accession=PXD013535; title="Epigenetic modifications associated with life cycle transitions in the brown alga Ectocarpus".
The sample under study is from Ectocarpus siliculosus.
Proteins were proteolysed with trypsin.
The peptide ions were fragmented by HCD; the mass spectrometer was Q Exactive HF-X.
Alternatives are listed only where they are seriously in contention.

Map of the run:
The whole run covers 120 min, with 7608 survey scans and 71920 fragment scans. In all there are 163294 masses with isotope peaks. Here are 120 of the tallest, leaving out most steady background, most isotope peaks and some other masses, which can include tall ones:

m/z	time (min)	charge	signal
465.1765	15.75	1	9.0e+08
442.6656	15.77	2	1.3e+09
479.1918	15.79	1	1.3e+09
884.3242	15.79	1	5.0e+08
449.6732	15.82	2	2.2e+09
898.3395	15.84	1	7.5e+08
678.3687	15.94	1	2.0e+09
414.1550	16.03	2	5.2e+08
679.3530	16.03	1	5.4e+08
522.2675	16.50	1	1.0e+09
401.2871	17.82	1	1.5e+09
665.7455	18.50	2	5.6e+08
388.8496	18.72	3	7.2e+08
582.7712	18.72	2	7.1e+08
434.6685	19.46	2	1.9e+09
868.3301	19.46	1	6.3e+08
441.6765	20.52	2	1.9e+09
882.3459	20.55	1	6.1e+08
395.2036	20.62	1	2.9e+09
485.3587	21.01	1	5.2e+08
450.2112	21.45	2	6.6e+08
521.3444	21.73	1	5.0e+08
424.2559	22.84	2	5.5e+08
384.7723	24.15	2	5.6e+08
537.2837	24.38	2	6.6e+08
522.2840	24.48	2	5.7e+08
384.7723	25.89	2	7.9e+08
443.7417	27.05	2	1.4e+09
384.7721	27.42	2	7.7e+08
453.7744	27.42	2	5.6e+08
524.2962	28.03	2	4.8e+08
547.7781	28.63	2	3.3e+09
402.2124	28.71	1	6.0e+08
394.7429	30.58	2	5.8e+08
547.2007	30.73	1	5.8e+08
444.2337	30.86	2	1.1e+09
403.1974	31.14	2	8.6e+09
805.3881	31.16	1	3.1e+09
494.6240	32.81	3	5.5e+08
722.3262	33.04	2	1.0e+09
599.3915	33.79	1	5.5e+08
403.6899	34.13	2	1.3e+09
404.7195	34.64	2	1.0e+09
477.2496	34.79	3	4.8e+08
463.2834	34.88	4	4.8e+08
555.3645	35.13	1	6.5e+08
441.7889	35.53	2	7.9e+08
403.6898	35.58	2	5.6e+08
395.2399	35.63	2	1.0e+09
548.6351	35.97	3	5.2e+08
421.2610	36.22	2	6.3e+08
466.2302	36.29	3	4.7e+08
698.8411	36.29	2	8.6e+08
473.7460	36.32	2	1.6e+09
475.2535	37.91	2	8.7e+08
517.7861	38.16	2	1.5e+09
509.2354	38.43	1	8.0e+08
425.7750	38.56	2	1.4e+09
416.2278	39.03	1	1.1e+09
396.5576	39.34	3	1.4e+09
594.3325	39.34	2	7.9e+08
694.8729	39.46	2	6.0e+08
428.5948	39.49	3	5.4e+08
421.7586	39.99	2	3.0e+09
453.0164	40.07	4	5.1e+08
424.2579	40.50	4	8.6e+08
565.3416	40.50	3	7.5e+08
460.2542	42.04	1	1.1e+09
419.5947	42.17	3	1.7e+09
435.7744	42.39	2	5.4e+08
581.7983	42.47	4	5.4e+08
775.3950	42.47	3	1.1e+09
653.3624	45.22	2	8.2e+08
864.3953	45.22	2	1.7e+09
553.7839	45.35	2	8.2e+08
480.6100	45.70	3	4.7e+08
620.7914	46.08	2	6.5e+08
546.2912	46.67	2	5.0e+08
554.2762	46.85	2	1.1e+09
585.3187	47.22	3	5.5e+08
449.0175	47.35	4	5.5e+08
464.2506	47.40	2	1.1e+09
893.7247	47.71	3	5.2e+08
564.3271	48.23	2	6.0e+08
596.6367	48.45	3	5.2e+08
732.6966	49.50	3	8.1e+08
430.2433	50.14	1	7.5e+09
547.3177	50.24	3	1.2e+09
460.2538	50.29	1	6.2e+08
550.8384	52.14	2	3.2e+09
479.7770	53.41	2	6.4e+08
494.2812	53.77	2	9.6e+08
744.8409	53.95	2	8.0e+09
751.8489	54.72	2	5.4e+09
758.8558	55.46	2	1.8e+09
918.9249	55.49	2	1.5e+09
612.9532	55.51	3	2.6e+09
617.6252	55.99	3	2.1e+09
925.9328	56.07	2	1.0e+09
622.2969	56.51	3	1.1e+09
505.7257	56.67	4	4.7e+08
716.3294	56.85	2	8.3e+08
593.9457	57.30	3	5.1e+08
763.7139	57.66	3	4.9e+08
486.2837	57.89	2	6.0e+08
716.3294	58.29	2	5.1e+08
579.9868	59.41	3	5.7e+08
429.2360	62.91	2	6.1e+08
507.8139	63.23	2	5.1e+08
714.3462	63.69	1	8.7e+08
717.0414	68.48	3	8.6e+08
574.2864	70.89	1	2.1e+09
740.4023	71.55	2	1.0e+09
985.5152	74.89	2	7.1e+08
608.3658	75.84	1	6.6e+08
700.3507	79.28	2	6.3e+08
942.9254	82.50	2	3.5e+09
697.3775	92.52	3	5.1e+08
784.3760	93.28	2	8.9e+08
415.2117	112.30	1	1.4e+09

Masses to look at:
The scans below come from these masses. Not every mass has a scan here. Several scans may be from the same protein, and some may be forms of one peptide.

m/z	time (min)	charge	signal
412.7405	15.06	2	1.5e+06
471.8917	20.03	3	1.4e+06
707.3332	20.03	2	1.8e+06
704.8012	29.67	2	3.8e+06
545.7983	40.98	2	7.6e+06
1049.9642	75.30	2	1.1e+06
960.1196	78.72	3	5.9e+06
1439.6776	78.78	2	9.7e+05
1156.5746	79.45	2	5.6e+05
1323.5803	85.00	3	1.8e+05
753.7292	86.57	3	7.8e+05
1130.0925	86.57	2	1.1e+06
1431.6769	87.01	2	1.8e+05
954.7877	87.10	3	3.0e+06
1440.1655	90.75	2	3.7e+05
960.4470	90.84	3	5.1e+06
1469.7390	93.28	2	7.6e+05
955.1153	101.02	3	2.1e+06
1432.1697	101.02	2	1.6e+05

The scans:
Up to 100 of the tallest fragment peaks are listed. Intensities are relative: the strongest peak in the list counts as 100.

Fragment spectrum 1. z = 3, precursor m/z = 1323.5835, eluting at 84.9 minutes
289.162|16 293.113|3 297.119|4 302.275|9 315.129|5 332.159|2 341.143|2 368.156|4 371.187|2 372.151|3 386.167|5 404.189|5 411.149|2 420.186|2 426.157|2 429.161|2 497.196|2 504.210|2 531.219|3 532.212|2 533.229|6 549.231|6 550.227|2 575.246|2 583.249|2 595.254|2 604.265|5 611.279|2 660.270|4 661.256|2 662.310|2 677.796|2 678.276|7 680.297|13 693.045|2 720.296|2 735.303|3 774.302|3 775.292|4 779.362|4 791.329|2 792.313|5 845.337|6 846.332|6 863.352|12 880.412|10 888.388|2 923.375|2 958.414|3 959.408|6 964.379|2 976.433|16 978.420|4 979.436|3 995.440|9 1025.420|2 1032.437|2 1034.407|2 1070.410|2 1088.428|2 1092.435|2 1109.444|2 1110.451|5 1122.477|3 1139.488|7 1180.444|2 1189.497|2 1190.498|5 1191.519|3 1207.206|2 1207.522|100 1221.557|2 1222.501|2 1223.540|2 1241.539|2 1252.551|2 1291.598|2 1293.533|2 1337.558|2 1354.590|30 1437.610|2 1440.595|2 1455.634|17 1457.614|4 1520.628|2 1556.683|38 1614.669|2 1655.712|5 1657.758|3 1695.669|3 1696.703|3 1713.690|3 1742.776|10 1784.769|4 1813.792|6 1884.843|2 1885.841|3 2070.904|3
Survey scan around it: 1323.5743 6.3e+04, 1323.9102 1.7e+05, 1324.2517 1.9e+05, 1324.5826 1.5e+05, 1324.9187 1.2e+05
Fragment annotation:
- 289.162: y2 +NR
- 404.189: y3 +D
- 533.229: y4 +E
- 680.297: y5 +F
- 779.362: y6 +V
- 880.412: y7 +T
- 995.440: y8 +D
- 1110.451: y9 +D
- 1207.522: y10 +P
- 604.265: y10(2+)
- 1354.590: y11 +F
- 677.796: y11(2+)
- 1455.634: y12 +T
- 1556.683: y13 +T
- 1742.776: y15 +SV
- 1813.792: y16 +A
- 1884.843: y17 +A
- 2070.904: y19 +GE
- 1221.557: y23(2+)
- 315.129: b3 +ENA
- 386.167: b4 +A
- 549.231: b5 +Y
- 678.276: b6 +E
- 735.303: b7 +G
- 792.313: b8 +G
- 863.352: b9 +A
- 976.433: b10 +I
- 1139.488: b11 +Y
- 1614.669: b16
- 1713.690: b17 +V
- 1784.769: b18 +A
- 978.420: y8-17
- 1189.497: y10-18
- 1190.498: y10-17
- 595.254: y10-18(2+)
- 1437.610: y12-18
- 1241.539: y24-17(2+)
- 297.119: b3-18
- 368.156: b4-18
- 531.219: b5-18
- 532.212: b5-17
- 660.270: b6-18
- 661.256: b6-17
- 774.302: b8-18
- 775.292: b8-17
- 845.337: b9-18
- 846.332: b9-17
- 958.414: b10-18
- 959.408: b10-17
- 1122.477: b11-17
- 1223.540: b12-17
- 1337.558: b13-18
- 1696.703: b17-17
- 293.113: internal-YE
- 372.151: internal-ANGE
- 420.186: internal-NAAY
- 429.161: internal-PDDT
- 1885.841: y17+i
Candidates:
* ENAAYEGGAIYTDDGSVANGEAASVTTFPDDTVFEDNR (prob. 0.99)

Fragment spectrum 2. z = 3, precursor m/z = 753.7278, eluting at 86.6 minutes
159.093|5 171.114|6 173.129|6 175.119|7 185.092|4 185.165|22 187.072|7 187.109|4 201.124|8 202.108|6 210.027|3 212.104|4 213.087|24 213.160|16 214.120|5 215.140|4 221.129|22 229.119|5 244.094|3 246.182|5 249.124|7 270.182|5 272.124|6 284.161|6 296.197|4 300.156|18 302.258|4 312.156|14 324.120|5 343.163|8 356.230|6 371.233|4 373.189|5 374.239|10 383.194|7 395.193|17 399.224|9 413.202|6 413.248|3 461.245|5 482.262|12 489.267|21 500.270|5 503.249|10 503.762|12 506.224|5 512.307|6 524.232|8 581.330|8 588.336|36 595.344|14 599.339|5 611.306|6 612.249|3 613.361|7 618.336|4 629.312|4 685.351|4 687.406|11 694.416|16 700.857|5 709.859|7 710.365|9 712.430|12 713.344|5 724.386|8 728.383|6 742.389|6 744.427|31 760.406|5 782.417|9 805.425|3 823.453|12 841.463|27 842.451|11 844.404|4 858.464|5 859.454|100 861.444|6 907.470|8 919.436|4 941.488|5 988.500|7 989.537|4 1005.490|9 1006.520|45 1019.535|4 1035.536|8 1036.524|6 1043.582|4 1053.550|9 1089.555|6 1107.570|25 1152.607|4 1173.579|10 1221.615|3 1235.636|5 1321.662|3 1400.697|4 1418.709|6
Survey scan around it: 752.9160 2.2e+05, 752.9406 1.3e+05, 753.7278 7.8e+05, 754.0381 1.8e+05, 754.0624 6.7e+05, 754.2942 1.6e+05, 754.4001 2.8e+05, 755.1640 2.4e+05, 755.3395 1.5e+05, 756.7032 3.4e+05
Fragment annotation:
- 246.182: y2 +VK
- 374.239: y3 +Q
- 489.267: y4 +D
- 588.336: y5 +V
- 687.406: y6 +V
- 744.427: y7 +G
- 859.454: y8 +N(+0.98)
- 1006.520: y9 +F
- 503.762: y9(2+)
- 1107.570: y10 +T
- 1321.662: y12 +DV
- 1418.709: y13 +P
- 709.859: y13(2+)
- 213.160: b2 +VL
- 270.182: b3 +G
- 399.224: b4 +E
- 512.307: b5 +L
- 613.361: b6 +T
- 712.430: b7 +V
- 841.463: b8 +E
- 1053.550: b10 +PD
- 1152.607: b11 +V
- 356.230: y3-18
- 988.500: y9-18
- 1089.555: y10-18
- 1400.697: y13-18
- 700.857: y13-18(2+)
- 595.344: b6-18
- 694.416: b7-18
- 823.453: b8-18
- 1035.536: b10-18
- 1235.636: b12-18
- 185.165: a2
- 171.114: internal-LG
- 173.129: internal-TV-28
- 185.092: internal-PD-28
- 187.072: internal-GE
- 201.124: internal-TV
- 213.087: internal-PD
- 215.140: internal-LT
- 221.129: internal-TF-28
- 229.119: internal-VE
- 244.094: internal-DQ
- 249.124: internal-TF
- 272.124: internal-N(+0.98)GV
- 300.156: internal-LGE
- 312.156: internal-PDV
- 343.163: internal-VDQ
- 413.202: internal-PDVT
- 710.365: y13(2+)+i
Candidates:
* VLGELTVEPDVTFN(+0.98)GVVDQVK (prob. 0.99)

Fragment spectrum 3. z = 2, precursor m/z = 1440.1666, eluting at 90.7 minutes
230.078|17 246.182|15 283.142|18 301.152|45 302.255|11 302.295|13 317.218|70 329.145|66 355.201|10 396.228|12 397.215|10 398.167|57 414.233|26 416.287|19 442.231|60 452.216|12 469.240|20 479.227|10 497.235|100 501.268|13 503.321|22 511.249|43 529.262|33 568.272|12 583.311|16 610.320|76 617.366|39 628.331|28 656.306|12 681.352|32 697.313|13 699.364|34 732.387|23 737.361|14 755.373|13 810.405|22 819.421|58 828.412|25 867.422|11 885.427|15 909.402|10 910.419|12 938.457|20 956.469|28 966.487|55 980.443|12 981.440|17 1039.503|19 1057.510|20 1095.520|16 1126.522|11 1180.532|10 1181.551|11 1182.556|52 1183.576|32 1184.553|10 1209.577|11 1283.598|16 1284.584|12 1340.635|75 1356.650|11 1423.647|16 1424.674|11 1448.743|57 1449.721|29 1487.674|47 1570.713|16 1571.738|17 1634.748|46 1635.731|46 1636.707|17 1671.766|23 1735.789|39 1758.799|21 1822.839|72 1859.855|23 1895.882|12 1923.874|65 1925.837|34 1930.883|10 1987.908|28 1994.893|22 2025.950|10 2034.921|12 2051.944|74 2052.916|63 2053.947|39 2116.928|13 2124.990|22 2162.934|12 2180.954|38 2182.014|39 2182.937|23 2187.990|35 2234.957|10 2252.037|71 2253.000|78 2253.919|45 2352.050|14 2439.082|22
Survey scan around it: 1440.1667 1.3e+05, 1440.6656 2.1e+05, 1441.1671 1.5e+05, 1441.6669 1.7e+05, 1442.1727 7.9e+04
Fragment annotation:
- 246.182: y2 +VK
- 317.218: y3 +A
- 416.287: y4 +V
- 503.321: y5 +S
- 617.366: y6 +N
- 732.387: y7 +D
- 819.421: y8 +S
- 966.487: y9 +F
- 1095.520: y10 +E
- 1182.556: y11 +S
- 1283.598: y12 +T
- 1340.635: y13 +G
- 1487.674: y14 +M(+15.99)
- 1634.748: y15 +F
- 1735.789: y16 +T
- 1822.839: y17 +S
- 1923.874: y18 +T
- 1994.893: y19 +A
- 2051.944: y20 +G
- 2180.954: y21 +E
- 2252.037: y22 +A
- 1126.522: y22(2+)
- 230.078: b3 +N(+0.98)GG
- 329.145: b4 +V
- 442.231: b5 +L
- 529.262: b6 +S
- 628.331: b7 +V
- 699.364: b8 +A
- 828.412: b9 +E
- 885.427: b10 +G
- 956.469: b11 +A
- 1057.510: b12 +T
- 2034.921: y20-17
- 2162.934: y21-18
- 2234.957: y22-17
- 511.249: b6-18
- 610.320: b7-18
- 681.352: b8-18
- 810.405: b9-18
- 867.422: b10-18
- 938.457: b11-18
- 1039.503: b12-18
- 301.152: a4
- 414.233: a5
- 501.268: a6
Candidates:
* N(+0.98)GGVLSVAEGATSTFM(+15.99)GTSEFSDNSVAVK (prob. 0.99)

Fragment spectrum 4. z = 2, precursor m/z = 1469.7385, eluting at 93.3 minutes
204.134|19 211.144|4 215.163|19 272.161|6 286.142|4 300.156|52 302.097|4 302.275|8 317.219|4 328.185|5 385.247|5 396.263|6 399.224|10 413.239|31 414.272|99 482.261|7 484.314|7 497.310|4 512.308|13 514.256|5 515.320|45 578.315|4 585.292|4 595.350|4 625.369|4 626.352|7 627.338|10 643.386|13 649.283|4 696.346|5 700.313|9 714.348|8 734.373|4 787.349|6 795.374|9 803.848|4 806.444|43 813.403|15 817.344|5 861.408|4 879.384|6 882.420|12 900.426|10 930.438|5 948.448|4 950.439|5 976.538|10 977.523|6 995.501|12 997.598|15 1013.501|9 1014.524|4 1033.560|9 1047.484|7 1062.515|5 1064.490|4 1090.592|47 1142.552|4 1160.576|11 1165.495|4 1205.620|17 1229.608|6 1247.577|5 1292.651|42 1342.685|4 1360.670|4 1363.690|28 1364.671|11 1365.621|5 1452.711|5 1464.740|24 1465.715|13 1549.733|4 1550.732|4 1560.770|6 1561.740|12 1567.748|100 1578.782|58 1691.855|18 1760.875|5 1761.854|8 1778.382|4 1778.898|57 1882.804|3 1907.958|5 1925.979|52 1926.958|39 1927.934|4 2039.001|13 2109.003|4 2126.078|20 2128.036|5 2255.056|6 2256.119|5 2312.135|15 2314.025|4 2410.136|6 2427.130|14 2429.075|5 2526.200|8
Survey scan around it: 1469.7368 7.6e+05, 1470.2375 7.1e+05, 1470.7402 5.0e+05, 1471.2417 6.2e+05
Fragment annotation:
- 204.134: y2 +GK
- 317.219: y3 +I
- 414.272: y4 +P
- 515.320: y5 +T
- 643.386: y6 +Q
- 806.444: y7 +Y
- 976.538: y9 +GI
- 1033.560: y10 +G
- 1090.592: y11 +G
- 1205.620: y12 +D
- 1292.651: y13 +S
- 1363.690: y14 +A
- 1464.740: y15 +T
- 1578.782: y16 +N
- 1691.855: y17 +L
- 1778.898: y18 +S
- 1925.979: y19 +F
- 2126.078: y21 +SL
- 2312.135: y23 +GE
- 2427.130: y24 +D
- 2526.200: y25 +V
- 300.156: b3 +GEI
- 413.239: b4 +I
- 512.308: b5 +V
- 627.338: b6 +D
- 813.403: b8 +GE
- 900.426: b9 +S
- 1013.501: b10 +L
- 1160.576: b11 +F
- 396.263: y4-18
- 497.310: y5-18
- 625.369: y6-18
- 626.352: y6-17
- 1560.770: y16-18
- 1561.740: y16-17
- 1760.875: y18-18
- 1761.854: y18-17
- 1907.958: y19-18
- 2410.136: y24-17
- 882.420: b9-18
- 995.501: b10-18
- 1229.608: b12-18
- 1342.685: b13-18
- 272.161: a3
- 385.247: a4
- 484.314: a5
- 211.144: internal-PI
- 302.097: internal-DGE
- 328.185: internal-IVD
Candidates:
* GEIIVDGESLFSLNTASDGGGIYQTPIGK (prob. 0.99)

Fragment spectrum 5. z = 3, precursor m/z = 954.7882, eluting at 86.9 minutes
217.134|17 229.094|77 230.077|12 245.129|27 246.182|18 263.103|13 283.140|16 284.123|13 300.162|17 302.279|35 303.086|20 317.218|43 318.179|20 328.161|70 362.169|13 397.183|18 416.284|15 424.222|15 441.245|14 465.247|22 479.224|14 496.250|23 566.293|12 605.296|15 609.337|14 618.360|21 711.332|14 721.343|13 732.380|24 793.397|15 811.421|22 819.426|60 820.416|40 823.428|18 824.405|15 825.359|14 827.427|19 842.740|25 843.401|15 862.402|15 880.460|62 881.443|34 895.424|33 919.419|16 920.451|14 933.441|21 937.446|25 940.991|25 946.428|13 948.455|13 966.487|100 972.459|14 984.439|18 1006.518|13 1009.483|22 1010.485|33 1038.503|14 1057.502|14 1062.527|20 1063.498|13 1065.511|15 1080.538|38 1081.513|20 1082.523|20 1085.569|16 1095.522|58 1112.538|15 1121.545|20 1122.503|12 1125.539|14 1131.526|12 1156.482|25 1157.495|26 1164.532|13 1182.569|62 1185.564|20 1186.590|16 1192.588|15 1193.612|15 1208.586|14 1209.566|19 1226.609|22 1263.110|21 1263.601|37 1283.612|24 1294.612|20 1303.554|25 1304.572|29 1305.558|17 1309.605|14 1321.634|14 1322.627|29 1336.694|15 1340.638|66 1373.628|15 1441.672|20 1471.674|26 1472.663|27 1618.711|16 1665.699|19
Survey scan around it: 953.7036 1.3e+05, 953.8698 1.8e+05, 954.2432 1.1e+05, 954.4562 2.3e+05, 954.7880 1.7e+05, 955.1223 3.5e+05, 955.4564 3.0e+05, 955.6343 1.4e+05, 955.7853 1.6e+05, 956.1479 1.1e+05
Against scan 3, the neutral mass is about 16.98 Da lighter. Shared peaks include scan 3's y4, y7, y8, y9, y10, y11, y12 and y13.
Fragment annotation:
- 246.182: y2 +VK
- 317.218: y3 +A
- 416.284: y4 +V
- 732.380: y7 +DNS
- 819.426: y8 +S
- 966.487: y9 +F
- 1095.522: y10 +E
- 1182.569: y11 +S
- 1283.612: y12 +T
- 1340.638: y13 +G
- 1471.674: y14 +M
- 1618.711: y15 +F
- 229.094: b3 +NGG
- 328.161: b4 +V
- 441.245: b5 +L
- 827.427: b9
- 1164.532: y11-18
- 1322.627: y13-18
- 424.222: b5-17
- 609.337: b7-18
- 1038.503: b12-18
- 1125.539: b13-18
- 1226.609: b14-18
Candidates:
* NGGVLSVAEGATSTFMGTSEFSDNSVAVK (prob. 0.99)

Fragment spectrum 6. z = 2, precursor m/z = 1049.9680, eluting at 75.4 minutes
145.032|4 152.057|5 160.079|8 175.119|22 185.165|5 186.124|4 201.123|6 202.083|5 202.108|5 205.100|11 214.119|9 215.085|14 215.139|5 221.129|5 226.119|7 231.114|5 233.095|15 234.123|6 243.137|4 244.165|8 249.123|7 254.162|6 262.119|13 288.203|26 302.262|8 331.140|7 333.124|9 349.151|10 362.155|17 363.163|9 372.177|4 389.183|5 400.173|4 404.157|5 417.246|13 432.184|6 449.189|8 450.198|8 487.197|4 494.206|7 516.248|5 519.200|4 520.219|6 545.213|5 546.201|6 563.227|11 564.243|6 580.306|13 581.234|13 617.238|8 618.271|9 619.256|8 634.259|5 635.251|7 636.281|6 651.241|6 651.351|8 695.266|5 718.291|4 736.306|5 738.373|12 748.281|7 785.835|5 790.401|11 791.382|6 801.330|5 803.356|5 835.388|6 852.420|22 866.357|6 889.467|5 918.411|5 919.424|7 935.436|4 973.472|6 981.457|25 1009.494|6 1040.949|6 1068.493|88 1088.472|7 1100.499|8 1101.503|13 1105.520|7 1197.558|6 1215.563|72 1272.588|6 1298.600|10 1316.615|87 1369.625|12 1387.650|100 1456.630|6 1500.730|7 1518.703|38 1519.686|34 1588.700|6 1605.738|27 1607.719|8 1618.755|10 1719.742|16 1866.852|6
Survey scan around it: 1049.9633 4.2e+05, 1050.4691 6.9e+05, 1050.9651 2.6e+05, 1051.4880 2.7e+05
Fragment annotation:
- 175.119: y1 +R
- 288.203: y2 +L
- 417.246: y3 +E
- 580.306: y4 +Y
- 651.351: y5 +A
- 738.373: y6 +S
- 852.420: y7 +N
- 981.457: y8 +E
- 1068.493: y9 +S
- 1215.563: y10 +F
- 1316.615: y11 +T
- 1387.650: y12 +A
- 1518.703: y13 +M
- 1605.738: y14 +S
- 803.356: y14(2+)
- 1719.742: y15 +N
- 1866.852: y16 +F
- 233.095: b2 +MT
- 494.206: b4 +FN
- 581.234: b5 +S
- 835.388: y7-17
- 1197.558: y10-18
- 1298.600: y11-18
- 1369.625: y12-18
- 1588.700: y14-17
- 215.085: b2-18
- 362.155: b3-18
- 563.227: b5-18
- 695.266: b6-17
- 866.357: b8-18
- 205.100: a2
- 1040.949: p-18(2+)
- 202.083: internal-NS
- 221.129: internal-TF-28
- 231.114: internal-TF-18
- 234.123: internal-FN-28
- 249.123: internal-TF
- 262.119: internal-FN
- 331.140: internal-FNS-18
- 333.124: internal-NSM
- 349.151: internal-FNS
- 363.163: internal-TFN
- 404.157: internal-NSMA
- 450.198: internal-TFNS
Candidates:
* MTFNSMATFSENSAYELR (prob. 0.99)

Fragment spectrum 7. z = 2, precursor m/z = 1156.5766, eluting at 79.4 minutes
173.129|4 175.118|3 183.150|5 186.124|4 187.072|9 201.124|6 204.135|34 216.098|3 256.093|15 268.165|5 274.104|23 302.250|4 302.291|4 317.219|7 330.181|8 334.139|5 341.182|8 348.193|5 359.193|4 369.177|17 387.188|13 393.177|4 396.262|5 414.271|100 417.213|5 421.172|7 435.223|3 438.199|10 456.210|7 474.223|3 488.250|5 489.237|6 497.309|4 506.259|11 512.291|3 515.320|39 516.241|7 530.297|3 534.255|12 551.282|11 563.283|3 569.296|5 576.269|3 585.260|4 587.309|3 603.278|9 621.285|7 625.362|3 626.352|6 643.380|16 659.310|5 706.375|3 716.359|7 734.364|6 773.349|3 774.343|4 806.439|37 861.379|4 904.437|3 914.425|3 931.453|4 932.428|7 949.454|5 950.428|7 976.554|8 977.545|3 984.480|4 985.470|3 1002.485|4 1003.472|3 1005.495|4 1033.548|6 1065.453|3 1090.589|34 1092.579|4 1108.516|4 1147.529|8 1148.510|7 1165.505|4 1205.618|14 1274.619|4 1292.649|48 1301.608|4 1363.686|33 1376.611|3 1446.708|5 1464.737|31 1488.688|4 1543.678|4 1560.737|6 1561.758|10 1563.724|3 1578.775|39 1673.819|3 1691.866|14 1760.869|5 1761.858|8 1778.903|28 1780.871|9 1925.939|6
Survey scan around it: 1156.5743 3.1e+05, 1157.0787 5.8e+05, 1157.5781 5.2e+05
Relative to scan 4, the neutral mass is about 626.32 Da lighter. Shared peaks include scan 4's y12, y13, y14, y15, y16, y17, y18 and y19. Shifted by that mass: scan 4's b9 to 274.104 (b3 here), b10 to 387.188 (b4 here), b11 to 534.255 (b5 here).
Fragment annotation:
- 204.135: y2 +GK
- 317.219: y3 +I
- 414.271: y4 +P
- 515.320: y5 +T
- 643.380: y6 +Q
- 806.439: y7 +Y
- 976.554: y9 +GI
- 1090.589: y11 +GG
- 1205.618: y12 +D
- 1292.649: y13 +S
- 1363.686: y14 +A
- 1464.737: y15 +T
- 1578.775: y16 +N
- 1691.866: y17 +L
- 1778.903: y18 +S
- 1925.939: y19 +F
- 187.072: b2 +GE
- 274.104: b3 +S
- 387.188: b4 +L
- 534.255: b5 +F
- 621.285: b6 +S
- 734.364: b7 +L
- 949.454: b9 +NT
- 186.124: y2-18
- 396.262: y4-18
- 497.309: y5-18
- 625.362: y6-18
- 626.352: y6-17
- 1446.708: y15-18
- 1561.758: y16-17
- 1760.869: y18-18
- 1761.858: y18-17
- 256.093: b3-18
- 369.177: b4-18
- 516.241: b5-18
- 603.278: b6-18
- 716.359: b7-18
- 931.453: b9-18
- 932.428: b9-17
- 1002.485: b10-18
- 1003.472: b10-17
- 1376.611: b15-17
- 1488.688: b16-18
- 359.193: a4
- 506.259: a5
- 706.375: a7
- 173.129: internal-SL-28
- 201.124: internal-SL
- 216.098: internal-NT
- 268.165: internal-PIG
- 330.181: internal-SLF-18
- 348.193: internal-SLF
- 393.177: internal-YQT
- 435.223: internal-SLFS
Candidates:
* GESLFSLNTASDGGGIYQTPIGK (prob. 0.99)

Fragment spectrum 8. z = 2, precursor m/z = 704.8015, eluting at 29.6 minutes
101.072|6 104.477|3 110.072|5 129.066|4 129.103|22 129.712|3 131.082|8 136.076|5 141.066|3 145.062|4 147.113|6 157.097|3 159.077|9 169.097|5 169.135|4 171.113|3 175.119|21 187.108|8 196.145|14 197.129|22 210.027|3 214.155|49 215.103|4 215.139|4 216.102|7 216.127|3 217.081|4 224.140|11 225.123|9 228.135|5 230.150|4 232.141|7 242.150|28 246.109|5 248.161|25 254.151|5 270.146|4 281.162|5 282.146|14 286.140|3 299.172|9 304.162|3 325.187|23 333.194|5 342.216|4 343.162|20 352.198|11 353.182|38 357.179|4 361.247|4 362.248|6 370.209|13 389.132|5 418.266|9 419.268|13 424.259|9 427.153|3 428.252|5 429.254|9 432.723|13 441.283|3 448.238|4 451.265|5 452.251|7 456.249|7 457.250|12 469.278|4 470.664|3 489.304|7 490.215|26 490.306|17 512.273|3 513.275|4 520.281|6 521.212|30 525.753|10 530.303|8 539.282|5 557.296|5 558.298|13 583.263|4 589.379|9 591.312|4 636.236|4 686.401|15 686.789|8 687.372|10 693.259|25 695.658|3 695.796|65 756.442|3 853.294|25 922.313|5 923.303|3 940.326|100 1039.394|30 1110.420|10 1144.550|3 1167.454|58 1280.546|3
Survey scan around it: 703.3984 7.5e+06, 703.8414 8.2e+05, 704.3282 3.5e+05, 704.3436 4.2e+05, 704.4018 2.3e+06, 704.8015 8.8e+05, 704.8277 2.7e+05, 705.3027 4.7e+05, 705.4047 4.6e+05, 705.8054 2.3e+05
Fragment annotation:
- 175.119: y1 +R
- 304.162: y2 +E
- 521.212: y4 +GC(+57.02)
- 636.236: y5 +D
- 693.259: y6 +G
- 853.294: y7 +C(+57.02)
- 427.153: y7(2+)
- 940.326: y8 +S
- 470.664: y8(2+)
- 1039.394: y9 +V
- 1167.454: y11 +GA
- 1280.546: y12 +L
- 242.150: b2 +QL
- 299.172: b3 +G
- 370.209: b4 +A
- 469.278: b5 +V
- 922.313: y8-18
- 923.303: y8-17
- 224.140: b2-18
- 225.123: b2-17
- 281.162: b3-18
- 282.146: b3-17
- 352.198: b4-18
- 353.182: b4-17
- 451.265: b5-18
- 452.251: b5-17
- 539.282: b6-17
- 101.072: a1
- 214.155: a2
- 342.216: a4
- 441.283: a5
- 695.796: p-18(2+)
- 129.066: internal-GA
- 169.097: internal-VS-18
- 171.113: internal-LG
- 187.108: internal-VS
- 228.135: internal-GAV
Candidates:
* QLGAVSC(+57.02)GDGC(+57.02)ER (prob. 0.99)

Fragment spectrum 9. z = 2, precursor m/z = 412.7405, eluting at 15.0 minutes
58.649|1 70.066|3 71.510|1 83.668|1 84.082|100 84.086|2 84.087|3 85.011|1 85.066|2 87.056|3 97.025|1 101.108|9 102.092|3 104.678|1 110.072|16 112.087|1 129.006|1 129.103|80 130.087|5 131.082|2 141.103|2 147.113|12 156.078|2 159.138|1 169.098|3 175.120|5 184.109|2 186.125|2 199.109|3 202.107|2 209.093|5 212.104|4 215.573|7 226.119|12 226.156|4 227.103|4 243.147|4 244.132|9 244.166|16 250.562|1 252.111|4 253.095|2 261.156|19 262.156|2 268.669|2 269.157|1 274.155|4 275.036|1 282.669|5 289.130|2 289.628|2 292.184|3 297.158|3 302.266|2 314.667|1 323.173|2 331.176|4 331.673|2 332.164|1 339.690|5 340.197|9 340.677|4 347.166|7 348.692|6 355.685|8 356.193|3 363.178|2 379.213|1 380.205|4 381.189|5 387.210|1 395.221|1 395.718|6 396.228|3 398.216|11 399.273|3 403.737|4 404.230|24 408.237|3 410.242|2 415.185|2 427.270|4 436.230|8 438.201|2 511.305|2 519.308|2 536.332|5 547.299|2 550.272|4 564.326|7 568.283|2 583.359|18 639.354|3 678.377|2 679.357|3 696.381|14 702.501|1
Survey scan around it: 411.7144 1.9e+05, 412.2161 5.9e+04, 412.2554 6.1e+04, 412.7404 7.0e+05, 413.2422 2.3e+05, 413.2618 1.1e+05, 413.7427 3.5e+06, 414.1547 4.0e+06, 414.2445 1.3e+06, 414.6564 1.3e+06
Fragment annotation:
- 147.113: y1 +K
- 261.156: y2 +N
- 398.216: y3 +H
- 511.305: y4 +I
- 639.354: y6 +GA
- 696.381: y7 +G
- 348.692: y7(2+)
- 186.125: b2 +KG
- 243.147: b3 +G
- 427.270: b5 +AI
- 564.326: b6 +H
- 282.669: b6(2+)
- 678.377: b7 +N
- 339.690: b7(2+)
- 129.103: y1-18
- 130.087: y1-17
- 244.132: y2-17
- 380.205: y3-18
- 381.189: y3-17
- 679.357: y7-17
- 169.098: b2-17
- 226.119: b3-17
- 297.158: b4-17
- 410.242: b5-17
- 547.299: b6-17
- 274.155: b6-17(2+)
- 331.176: b7-17(2+)
- 101.108: a1
- 399.273: a5
- 536.332: a6
- 403.737: p-18(2+)
- 404.230: p-17(2+)
- 379.213: internal-GAIH
- 436.230: internal-AIHN
- 84.082: K-17 immonium
- 87.056: N immonium
- 110.072: H immonium
Candidates:
* KGGAIHNK (prob. 0.99)

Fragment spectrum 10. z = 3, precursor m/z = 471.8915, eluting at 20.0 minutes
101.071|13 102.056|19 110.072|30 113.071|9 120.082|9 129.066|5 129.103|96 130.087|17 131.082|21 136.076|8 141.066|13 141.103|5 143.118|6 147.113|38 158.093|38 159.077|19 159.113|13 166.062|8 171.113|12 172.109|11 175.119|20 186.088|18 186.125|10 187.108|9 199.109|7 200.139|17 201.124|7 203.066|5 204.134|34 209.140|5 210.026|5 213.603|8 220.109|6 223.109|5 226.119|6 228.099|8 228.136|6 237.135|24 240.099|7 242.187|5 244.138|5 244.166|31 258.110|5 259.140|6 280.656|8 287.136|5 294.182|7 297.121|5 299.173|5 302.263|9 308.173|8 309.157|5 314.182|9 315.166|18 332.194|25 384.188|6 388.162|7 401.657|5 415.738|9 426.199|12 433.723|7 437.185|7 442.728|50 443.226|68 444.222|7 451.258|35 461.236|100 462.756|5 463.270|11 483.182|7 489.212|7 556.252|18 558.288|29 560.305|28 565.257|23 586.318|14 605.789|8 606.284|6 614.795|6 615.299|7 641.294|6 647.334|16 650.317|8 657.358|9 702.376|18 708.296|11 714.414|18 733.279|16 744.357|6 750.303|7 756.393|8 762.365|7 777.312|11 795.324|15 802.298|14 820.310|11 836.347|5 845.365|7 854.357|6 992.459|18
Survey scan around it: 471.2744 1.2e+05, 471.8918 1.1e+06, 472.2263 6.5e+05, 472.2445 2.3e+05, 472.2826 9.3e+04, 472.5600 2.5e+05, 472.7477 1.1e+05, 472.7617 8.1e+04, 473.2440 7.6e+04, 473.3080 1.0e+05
Fragment annotation:
- 147.113: y1 +K
- 204.134: y2 +G
- 332.194: y3 +Q
- 461.236: y4 +E
- 560.305: y5 +V
- 280.656: y5(2+)
- 647.334: y6 +S
- 762.365: y7 +D
- 992.459: y9 +TE
- 565.257: y10(2+) +H
- 614.795: y11(2+) +V
- 650.317: y12(2+) +A
- 186.088: b2 +NA
- 854.357: b8
- 129.103: y1-18
- 130.087: y1-17
- 186.125: y2-18
- 187.108: y2-17
- 314.182: y3-18
- 315.166: y3-17
- 443.226: y4-18
- 744.357: y7-18
- 556.252: y10-18(2+)
- 605.789: y11-18(2+)
- 606.284: y11-17(2+)
- 750.303: b7-17
- 836.347: b8-18
- 158.093: a2
- 308.173: internal-AVH
- 483.182: internal-HTED
- 101.071: Q immonium
- 102.056: E immonium
- 110.072: H immonium
- 615.299: y11(2+)+i
Candidates:
* NAVHTEDSVEQGK (prob. 0.99)

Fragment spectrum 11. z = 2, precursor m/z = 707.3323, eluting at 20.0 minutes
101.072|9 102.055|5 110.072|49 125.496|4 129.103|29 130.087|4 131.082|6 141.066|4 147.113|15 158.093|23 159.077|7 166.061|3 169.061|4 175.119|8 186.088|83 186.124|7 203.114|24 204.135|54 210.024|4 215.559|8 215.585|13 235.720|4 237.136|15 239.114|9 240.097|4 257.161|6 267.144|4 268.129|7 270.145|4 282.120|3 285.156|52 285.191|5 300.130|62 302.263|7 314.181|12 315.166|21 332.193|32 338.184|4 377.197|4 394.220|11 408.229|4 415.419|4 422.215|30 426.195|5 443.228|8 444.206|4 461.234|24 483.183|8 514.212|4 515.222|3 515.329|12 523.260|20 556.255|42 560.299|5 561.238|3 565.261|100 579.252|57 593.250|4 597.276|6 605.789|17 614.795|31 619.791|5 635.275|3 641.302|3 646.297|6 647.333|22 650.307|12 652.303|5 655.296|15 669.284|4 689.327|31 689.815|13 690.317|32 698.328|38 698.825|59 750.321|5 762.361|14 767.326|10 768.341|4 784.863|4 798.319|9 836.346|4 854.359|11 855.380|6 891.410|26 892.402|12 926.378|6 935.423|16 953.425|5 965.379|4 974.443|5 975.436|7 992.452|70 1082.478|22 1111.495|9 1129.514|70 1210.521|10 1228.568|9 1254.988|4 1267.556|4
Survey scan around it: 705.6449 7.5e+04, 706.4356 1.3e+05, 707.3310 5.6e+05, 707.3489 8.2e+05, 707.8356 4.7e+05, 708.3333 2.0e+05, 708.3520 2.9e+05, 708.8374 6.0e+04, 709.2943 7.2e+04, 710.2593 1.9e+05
The same neutral mass as scan 10, at another charge and at about the same time. Recurring here: that scan's y4, y5, y6, y7, y9, y10(2+), y11(2+) and y12(2+).
Fragment annotation:
- 147.113: y1 +K
- 204.135: y2 +G
- 332.193: y3 +Q
- 461.234: y4 +E
- 560.299: y5 +V
- 647.333: y6 +S
- 762.361: y7 +D
- 891.410: y8 +E
- 992.452: y9 +T
- 1129.514: y10 +H
- 565.261: y10(2+)
- 1228.568: y11 +V
- 614.795: y11(2+)
- 650.307: y12(2+) +A
- 186.088: b2 +NA
- 285.156: b3 +V
- 422.215: b4 +H
- 523.260: b5 +T
- 652.303: b6 +E
- 767.326: b7 +D
- 854.359: b8 +S
- 953.425: b9 +V
- 1082.478: b10 +E
- 1210.521: b11 +Q
- 1267.556: b12 +G
- 129.103: y1-18
- 130.087: y1-17
- 186.124: y2-18
- 314.181: y3-18
- 315.166: y3-17
- 443.228: y4-18
- 444.206: y4-17
- 974.443: y9-18
- 975.436: y9-17
- 1111.495: y10-18
- 556.255: y10-18(2+)
- 605.789: y11-18(2+)
- 641.302: y12-18(2+)
- 169.061: b2-17
- 267.144: b3-18
- 268.129: b3-17
- 635.275: b6-17
- 836.346: b8-18
- 935.423: b9-18
- 158.093: a2
- 257.161: a3
- 394.220: a4
- 698.328: p-18(2+)
- 698.825: p-17(2+)
- 237.136: internal-VH
- 239.114: internal-HT
- 338.184: internal-VHT
- 483.183: internal-HTED
- 101.072: Q immonium
- 102.055: E immonium
- 110.072: H immonium
Candidates:
* NAVHTEDSVEQGK (prob. 0.99)

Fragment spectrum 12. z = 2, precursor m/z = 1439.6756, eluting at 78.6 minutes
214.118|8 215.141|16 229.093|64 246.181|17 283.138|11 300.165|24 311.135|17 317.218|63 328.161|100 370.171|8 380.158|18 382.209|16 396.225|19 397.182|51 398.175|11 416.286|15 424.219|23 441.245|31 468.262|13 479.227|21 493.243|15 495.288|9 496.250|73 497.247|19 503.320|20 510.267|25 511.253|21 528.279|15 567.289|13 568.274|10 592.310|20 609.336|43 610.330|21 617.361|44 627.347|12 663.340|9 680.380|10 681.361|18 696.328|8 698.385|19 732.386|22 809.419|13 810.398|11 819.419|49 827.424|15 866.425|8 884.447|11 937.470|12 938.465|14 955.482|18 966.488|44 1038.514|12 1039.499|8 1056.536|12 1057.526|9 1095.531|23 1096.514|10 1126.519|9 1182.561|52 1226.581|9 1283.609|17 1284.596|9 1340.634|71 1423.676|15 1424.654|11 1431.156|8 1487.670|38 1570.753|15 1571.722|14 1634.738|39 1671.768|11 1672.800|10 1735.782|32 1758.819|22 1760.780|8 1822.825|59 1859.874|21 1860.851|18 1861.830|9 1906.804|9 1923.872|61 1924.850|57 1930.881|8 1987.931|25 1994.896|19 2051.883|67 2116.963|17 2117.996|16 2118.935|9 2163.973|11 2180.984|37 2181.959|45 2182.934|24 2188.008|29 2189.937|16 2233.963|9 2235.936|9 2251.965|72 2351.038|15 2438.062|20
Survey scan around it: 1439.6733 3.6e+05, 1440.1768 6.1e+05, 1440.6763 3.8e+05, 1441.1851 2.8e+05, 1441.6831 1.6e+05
Compared with scan 3, this peptide measures about 0.98 Da lighter. Shared peaks include scan 3's y13, y14, y15, y16, y17, y18, y19 and y21. Moved by the same mass: that scan's b3 to 229.093, b4 to 328.161, b5 to 441.245, b6 to 528.279, b7 to 627.347.
Fragment annotation:
- 246.181: y2 +VK
- 317.218: y3 +A
- 416.286: y4 +V
- 503.320: y5 +S
- 617.361: y6 +N
- 732.386: y7 +D
- 819.419: y8 +S
- 966.488: y9 +F
- 1095.531: y10 +E
- 1182.561: y11 +S
- 1283.609: y12 +T
- 1340.634: y13 +G
- 1487.670: y14 +M(+15.99)
- 1634.738: y15 +F
- 1735.782: y16 +T
- 1822.825: y17 +S
- 1923.872: y18 +T
- 1994.896: y19 +A
- 2180.984: y21 +EG
- 229.093: b3 +NGG
- 328.161: b4 +V
- 441.245: b5 +L
- 528.279: b6 +S
- 627.347: b7 +V
- 698.385: b8 +A
- 827.424: b9 +E
- 884.447: b10 +G
- 955.482: b11 +A
- 1056.536: b12 +T
- 1423.676: y14-64
- 1758.819: y17-64
- 1859.874: y18-64
- 1987.931: y20-64
- 2116.963: y21-64
- 2188.008: y22-64
- 311.135: b4-17
- 424.219: b5-17
- 510.267: b6-18
- 511.253: b6-17
- 609.336: b7-18
- 680.380: b8-18
- 681.361: b8-17
- 809.419: b9-18
- 810.398: b9-17
- 866.425: b10-18
- 937.470: b11-18
- 938.465: b11-17
- 1038.514: b12-18
- 1039.499: b12-17
- 300.165: a4
- 1431.156: p-17(2+)
- 214.118: internal-GGV
Candidates:
* NGGVLSVAEGATSTFM(+15.99)GTSEFSDNSVAVK (prob. 0.99)

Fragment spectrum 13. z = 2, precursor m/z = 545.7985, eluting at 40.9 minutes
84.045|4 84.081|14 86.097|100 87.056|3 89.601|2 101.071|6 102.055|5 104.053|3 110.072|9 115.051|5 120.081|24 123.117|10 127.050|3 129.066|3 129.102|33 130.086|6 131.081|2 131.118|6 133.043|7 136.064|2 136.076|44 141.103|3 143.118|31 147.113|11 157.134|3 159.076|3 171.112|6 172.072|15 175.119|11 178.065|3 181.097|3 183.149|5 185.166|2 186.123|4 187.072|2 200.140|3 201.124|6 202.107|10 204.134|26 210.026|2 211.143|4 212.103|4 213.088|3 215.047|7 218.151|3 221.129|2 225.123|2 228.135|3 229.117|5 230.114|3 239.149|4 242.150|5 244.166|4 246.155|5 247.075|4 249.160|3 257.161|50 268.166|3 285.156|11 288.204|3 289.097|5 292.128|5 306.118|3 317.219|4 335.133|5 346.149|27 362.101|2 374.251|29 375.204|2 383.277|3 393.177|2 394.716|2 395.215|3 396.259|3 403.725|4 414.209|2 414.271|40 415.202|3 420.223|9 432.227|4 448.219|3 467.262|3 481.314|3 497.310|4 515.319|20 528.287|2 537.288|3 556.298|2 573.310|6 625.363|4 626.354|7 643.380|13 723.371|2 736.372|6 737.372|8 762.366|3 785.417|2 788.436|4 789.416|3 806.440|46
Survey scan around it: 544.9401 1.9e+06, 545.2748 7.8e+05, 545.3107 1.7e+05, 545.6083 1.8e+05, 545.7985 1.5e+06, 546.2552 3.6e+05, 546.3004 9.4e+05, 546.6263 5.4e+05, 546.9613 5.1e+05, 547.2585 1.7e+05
Compared with scan 7, the neutral mass is about 1221.56 Da lighter. Shared peaks include that scan's y2, y3, y4, y5, y6 and y7.
Fragment annotation:
- 147.113: y1 +K
- 204.134: y2 +G
- 317.219: y3 +I
- 414.271: y4 +P
- 515.319: y5 +T
- 643.380: y6 +Q
- 806.440: y7 +Y
- 403.725: y7(2+)
- 115.051: b2 +GG
- 172.072: b3 +G
- 285.156: b4 +I
- 448.219: b5 +Y
- 129.102: y1-18
- 130.086: y1-17
- 186.123: y2-18
- 396.259: y4-18
- 497.310: y5-18
- 249.160: y5-18(2+)
- 625.363: y6-18
- 626.354: y6-17
- 788.436: y7-18
- 789.416: y7-17
- 394.716: y7-18(2+)
- 395.215: y7-17(2+)
- 87.056: a2
- 257.161: a4
- 420.223: a5
- 537.288: p-17(2+)
- 143.118: internal-GI-28
- 171.112: internal-GI
- 183.149: internal-PI-28
- 211.143: internal-PI
- 212.103: internal-QT-18
- 228.135: internal-GGI
- 230.114: internal-QT
- 268.166: internal-PIG
- 292.128: internal-YQ
- 393.177: internal-YQT
- 84.045: Q-17 immonium
- 84.081: K-17 immonium
- 86.097: L/I immonium
- 101.071: Q immonium
- 136.076: Y immonium
Candidates:
* GGGIYQTPIGK (prob. 0.99)

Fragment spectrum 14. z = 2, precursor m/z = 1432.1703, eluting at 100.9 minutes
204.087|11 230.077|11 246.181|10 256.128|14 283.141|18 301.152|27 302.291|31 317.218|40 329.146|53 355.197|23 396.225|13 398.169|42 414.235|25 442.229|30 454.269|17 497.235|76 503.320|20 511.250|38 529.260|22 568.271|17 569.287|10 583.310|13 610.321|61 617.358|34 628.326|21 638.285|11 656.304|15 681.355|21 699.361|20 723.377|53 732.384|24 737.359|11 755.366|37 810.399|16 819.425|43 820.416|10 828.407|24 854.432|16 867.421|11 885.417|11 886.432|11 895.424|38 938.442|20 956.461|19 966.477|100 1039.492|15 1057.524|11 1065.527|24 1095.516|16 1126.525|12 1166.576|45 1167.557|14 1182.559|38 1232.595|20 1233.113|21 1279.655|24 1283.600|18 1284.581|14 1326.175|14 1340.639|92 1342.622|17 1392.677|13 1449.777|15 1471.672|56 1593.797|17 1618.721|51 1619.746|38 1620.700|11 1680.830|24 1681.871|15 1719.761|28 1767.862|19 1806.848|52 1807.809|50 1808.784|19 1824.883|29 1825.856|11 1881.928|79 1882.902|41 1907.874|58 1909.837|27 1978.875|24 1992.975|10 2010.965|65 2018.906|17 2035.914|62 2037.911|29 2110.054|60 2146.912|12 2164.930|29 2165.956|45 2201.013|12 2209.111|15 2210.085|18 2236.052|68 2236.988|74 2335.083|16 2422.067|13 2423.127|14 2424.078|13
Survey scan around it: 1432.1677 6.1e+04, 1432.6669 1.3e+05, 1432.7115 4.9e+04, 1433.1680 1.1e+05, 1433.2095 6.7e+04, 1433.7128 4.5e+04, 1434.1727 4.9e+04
Against scan 5, the neutral mass is about 0.98 Da heavier. Recurring here: scan 5's y8, y9, y10, y11, y12, y13, y14 and y15. Moved by the same mass: scan 5's b3 to 230.077, b4 to 329.146, b5 to 442.229, b9 to 828.407.
Fragment annotation:
- 246.181: y2 +VK
- 317.218: y3 +A
- 503.320: y5 +SV
- 617.358: y6 +N
- 732.384: y7 +D
- 819.425: y8 +S
- 966.477: y9 +F
- 1095.516: y10 +E
- 1182.559: y11 +S
- 1283.600: y12 +T
- 1340.639: y13 +G
- 1471.672: y14 +M
- 1618.721: y15 +F
- 1719.761: y16 +T
- 1806.848: y17 +S
- 1907.874: y18 +T
- 1978.875: y19 +A
- 2035.914: y20 +G
- 2164.930: y21 +E
- 2236.052: y22 +A
- 2335.083: y23 +V
- 2422.067: y24 +S
- 230.077: b3 +N(+0.98)GG
- 329.146: b4 +V
- 442.229: b5 +L
- 529.260: b6 +S
- 628.326: b7 +V
- 699.361: b8 +A
- 828.407: b9 +E
- 885.417: b10 +G
- 956.461: b11 +A
- 1057.524: b12 +T
- 1392.677: b15 +STF
- 2018.906: y20-17
- 511.250: b6-18
- 610.321: b7-18
- 681.355: b8-18
- 810.399: b9-18
- 867.421: b10-18
- 938.442: b11-18
- 1039.492: b12-18
- 1126.525: b13-18
- 301.152: a4
- 414.235: a5
Candidates:
* N(+0.98)GGVLSVAEGATSTFMGTSEFSDNSVAVK (prob. 0.99)

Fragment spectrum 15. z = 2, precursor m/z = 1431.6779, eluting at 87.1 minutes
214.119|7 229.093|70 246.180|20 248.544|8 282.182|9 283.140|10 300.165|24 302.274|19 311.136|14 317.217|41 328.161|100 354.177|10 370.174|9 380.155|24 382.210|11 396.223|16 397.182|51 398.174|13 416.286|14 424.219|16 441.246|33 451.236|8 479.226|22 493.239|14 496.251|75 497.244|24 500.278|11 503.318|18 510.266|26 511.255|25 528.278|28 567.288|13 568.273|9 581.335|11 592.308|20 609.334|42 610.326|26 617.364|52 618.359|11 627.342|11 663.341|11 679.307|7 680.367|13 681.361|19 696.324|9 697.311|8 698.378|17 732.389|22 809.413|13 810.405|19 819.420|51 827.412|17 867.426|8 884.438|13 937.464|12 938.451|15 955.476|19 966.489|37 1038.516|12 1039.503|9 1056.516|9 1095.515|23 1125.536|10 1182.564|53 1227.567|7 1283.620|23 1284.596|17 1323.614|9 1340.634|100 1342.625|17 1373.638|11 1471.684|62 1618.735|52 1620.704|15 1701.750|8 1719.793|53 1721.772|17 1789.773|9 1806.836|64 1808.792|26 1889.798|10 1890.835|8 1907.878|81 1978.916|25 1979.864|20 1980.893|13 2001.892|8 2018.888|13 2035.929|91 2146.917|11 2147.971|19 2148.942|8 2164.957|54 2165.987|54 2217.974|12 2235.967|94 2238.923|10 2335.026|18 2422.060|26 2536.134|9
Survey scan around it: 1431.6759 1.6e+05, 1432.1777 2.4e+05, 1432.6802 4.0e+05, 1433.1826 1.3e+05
Same neutral mass as scan 5, in a different charge state and at about the same time. Recurring here: that scan's y8, y9, y10, y11, y12, y13, y14 and y15.
Fragment annotation:
- 246.180: y2 +VK
- 317.217: y3 +A
- 416.286: y4 +V
- 503.318: y5 +S
- 617.364: y6 +N
- 732.389: y7 +D
- 819.420: y8 +S
- 966.489: y9 +F
- 1095.515: y10 +E
- 1182.564: y11 +S
- 1283.620: y12 +T
- 1340.634: y13 +G
- 1471.684: y14 +M
- 1618.735: y15 +F
- 1719.793: y16 +T
- 1806.836: y17 +S
- 1907.878: y18 +T
- 1978.916: y19 +A
- 2035.929: y20 +G
- 2164.957: y21 +E
- 2235.967: y22 +A
- 2422.060: y24 +SV
- 229.093: b3 +NGG
- 328.161: b4 +V
- 441.246: b5 +L
- 528.278: b6 +S
- 627.342: b7 +V
- 698.378: b8 +A
- 827.412: b9 +E
- 884.438: b10 +G
- 955.476: b11 +A
- 1056.516: b12 +T
- 1323.614: y13-17
- 1701.750: y16-18
- 1789.773: y17-17
- 1890.835: y18-17
- 2018.888: y20-17
- 2146.917: y21-18
- 2147.971: y21-17
- 2217.974: y22-18
- 311.136: b4-17
- 424.219: b5-17
- 510.266: b6-18
- 511.255: b6-17
- 609.334: b7-18
- 610.326: b7-17
- 680.367: b8-18
- 681.361: b8-17
- 809.413: b9-18
- 810.405: b9-17
- 867.426: b10-17
- 937.464: b11-18
- 938.451: b11-17
- 1038.516: b12-18
- 1039.503: b12-17
- 1125.536: b13-18
- 1227.567: b14-17
- 300.165: a4
- 214.119: internal-GGV
Candidates:
* NGGVLSVAEGATSTFMGTSEFSDNSVAVK (prob. 0.99)

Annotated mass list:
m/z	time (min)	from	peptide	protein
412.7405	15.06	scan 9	KGGAIHNK	Asn/thr-rich large protein family protein (D8LJ44)
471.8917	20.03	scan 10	NAVHTEDSVEQGK	Asn/thr-rich large protein family protein (D8LJ44)
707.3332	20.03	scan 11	NAVHTEDSVEQGK	Asn/thr-rich large protein family protein (D8LJ44)
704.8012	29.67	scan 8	QLGAVSC(+57.02)GDGC(+57.02)ER	Asn/thr-rich large protein family protein (D8LJ44)
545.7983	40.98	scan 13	GGGIYQTPIGK	Asn/thr-rich large protein family protein (D8LJ44)
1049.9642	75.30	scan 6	MTFNSMATFSENSAYELR	Asn/thr-rich large protein family protein (D8LJ44)
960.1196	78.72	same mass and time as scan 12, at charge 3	NGGVLSVAEGATSTFM(+15.99)GTSEFSDNSVAVK	Asn/thr-rich large protein family protein (D8LJ44)
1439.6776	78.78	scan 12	NGGVLSVAEGATSTFM(+15.99)GTSEFSDNSVAVK	Asn/thr-rich large protein family protein (D8LJ44)
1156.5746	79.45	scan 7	GESLFSLNTASDGGGIYQTPIGK	Asn/thr-rich large protein family protein (D8LJ44)
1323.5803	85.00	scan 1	ENAAYEGGAIYTDDGSVANGEAASVTTFPDDTVFEDNR	Asn/thr-rich large protein family protein (D8LJ44)
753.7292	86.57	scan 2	VLGELTVEPDVTFN(+0.98)GVVDQVK	Asn/thr-rich large protein family protein (D8LJ44)
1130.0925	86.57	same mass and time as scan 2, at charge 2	VLGELTVEPDVTFN(+0.98)GVVDQVK	Asn/thr-rich large protein family protein (D8LJ44)
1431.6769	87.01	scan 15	NGGVLSVAEGATSTFMGTSEFSDNSVAVK	Asn/thr-rich large protein family protein (D8LJ44)
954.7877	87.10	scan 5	NGGVLSVAEGATSTFMGTSEFSDNSVAVK	Asn/thr-rich large protein family protein (D8LJ44)
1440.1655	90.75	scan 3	N(+0.98)GGVLSVAEGATSTFM(+15.99)GTSEFSDNSVAVK	Asn/thr-rich large protein family protein (D8LJ44)
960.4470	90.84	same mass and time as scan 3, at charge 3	N(+0.98)GGVLSVAEGATSTFM(+15.99)GTSEFSDNSVAVK	Asn/thr-rich large protein family protein (D8LJ44)
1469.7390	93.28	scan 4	GEIIVDGESLFSLNTASDGGGIYQTPIGK	Asn/thr-rich large protein family protein (D8LJ44)
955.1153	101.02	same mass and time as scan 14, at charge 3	N(+0.98)GGVLSVAEGATSTFMGTSEFSDNSVAVK	Asn/thr-rich large protein family protein (D8LJ44)
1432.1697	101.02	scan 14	N(+0.98)GGVLSVAEGATSTFMGTSEFSDNSVAVK	Asn/thr-rich large protein family protein (D8LJ44)

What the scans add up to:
- Scans 1, 2, 3, 4, 5, 6, 7, 8, 9, 10, 11, 12, 13, 14 and 15: 10 peptides of Asn/thr-rich large protein family protein (Esi_0024_0055, D8LJ44). These scans cover residues 80-142, 153-160, 174-186, 226-272 and 326-363 of its 381 residues.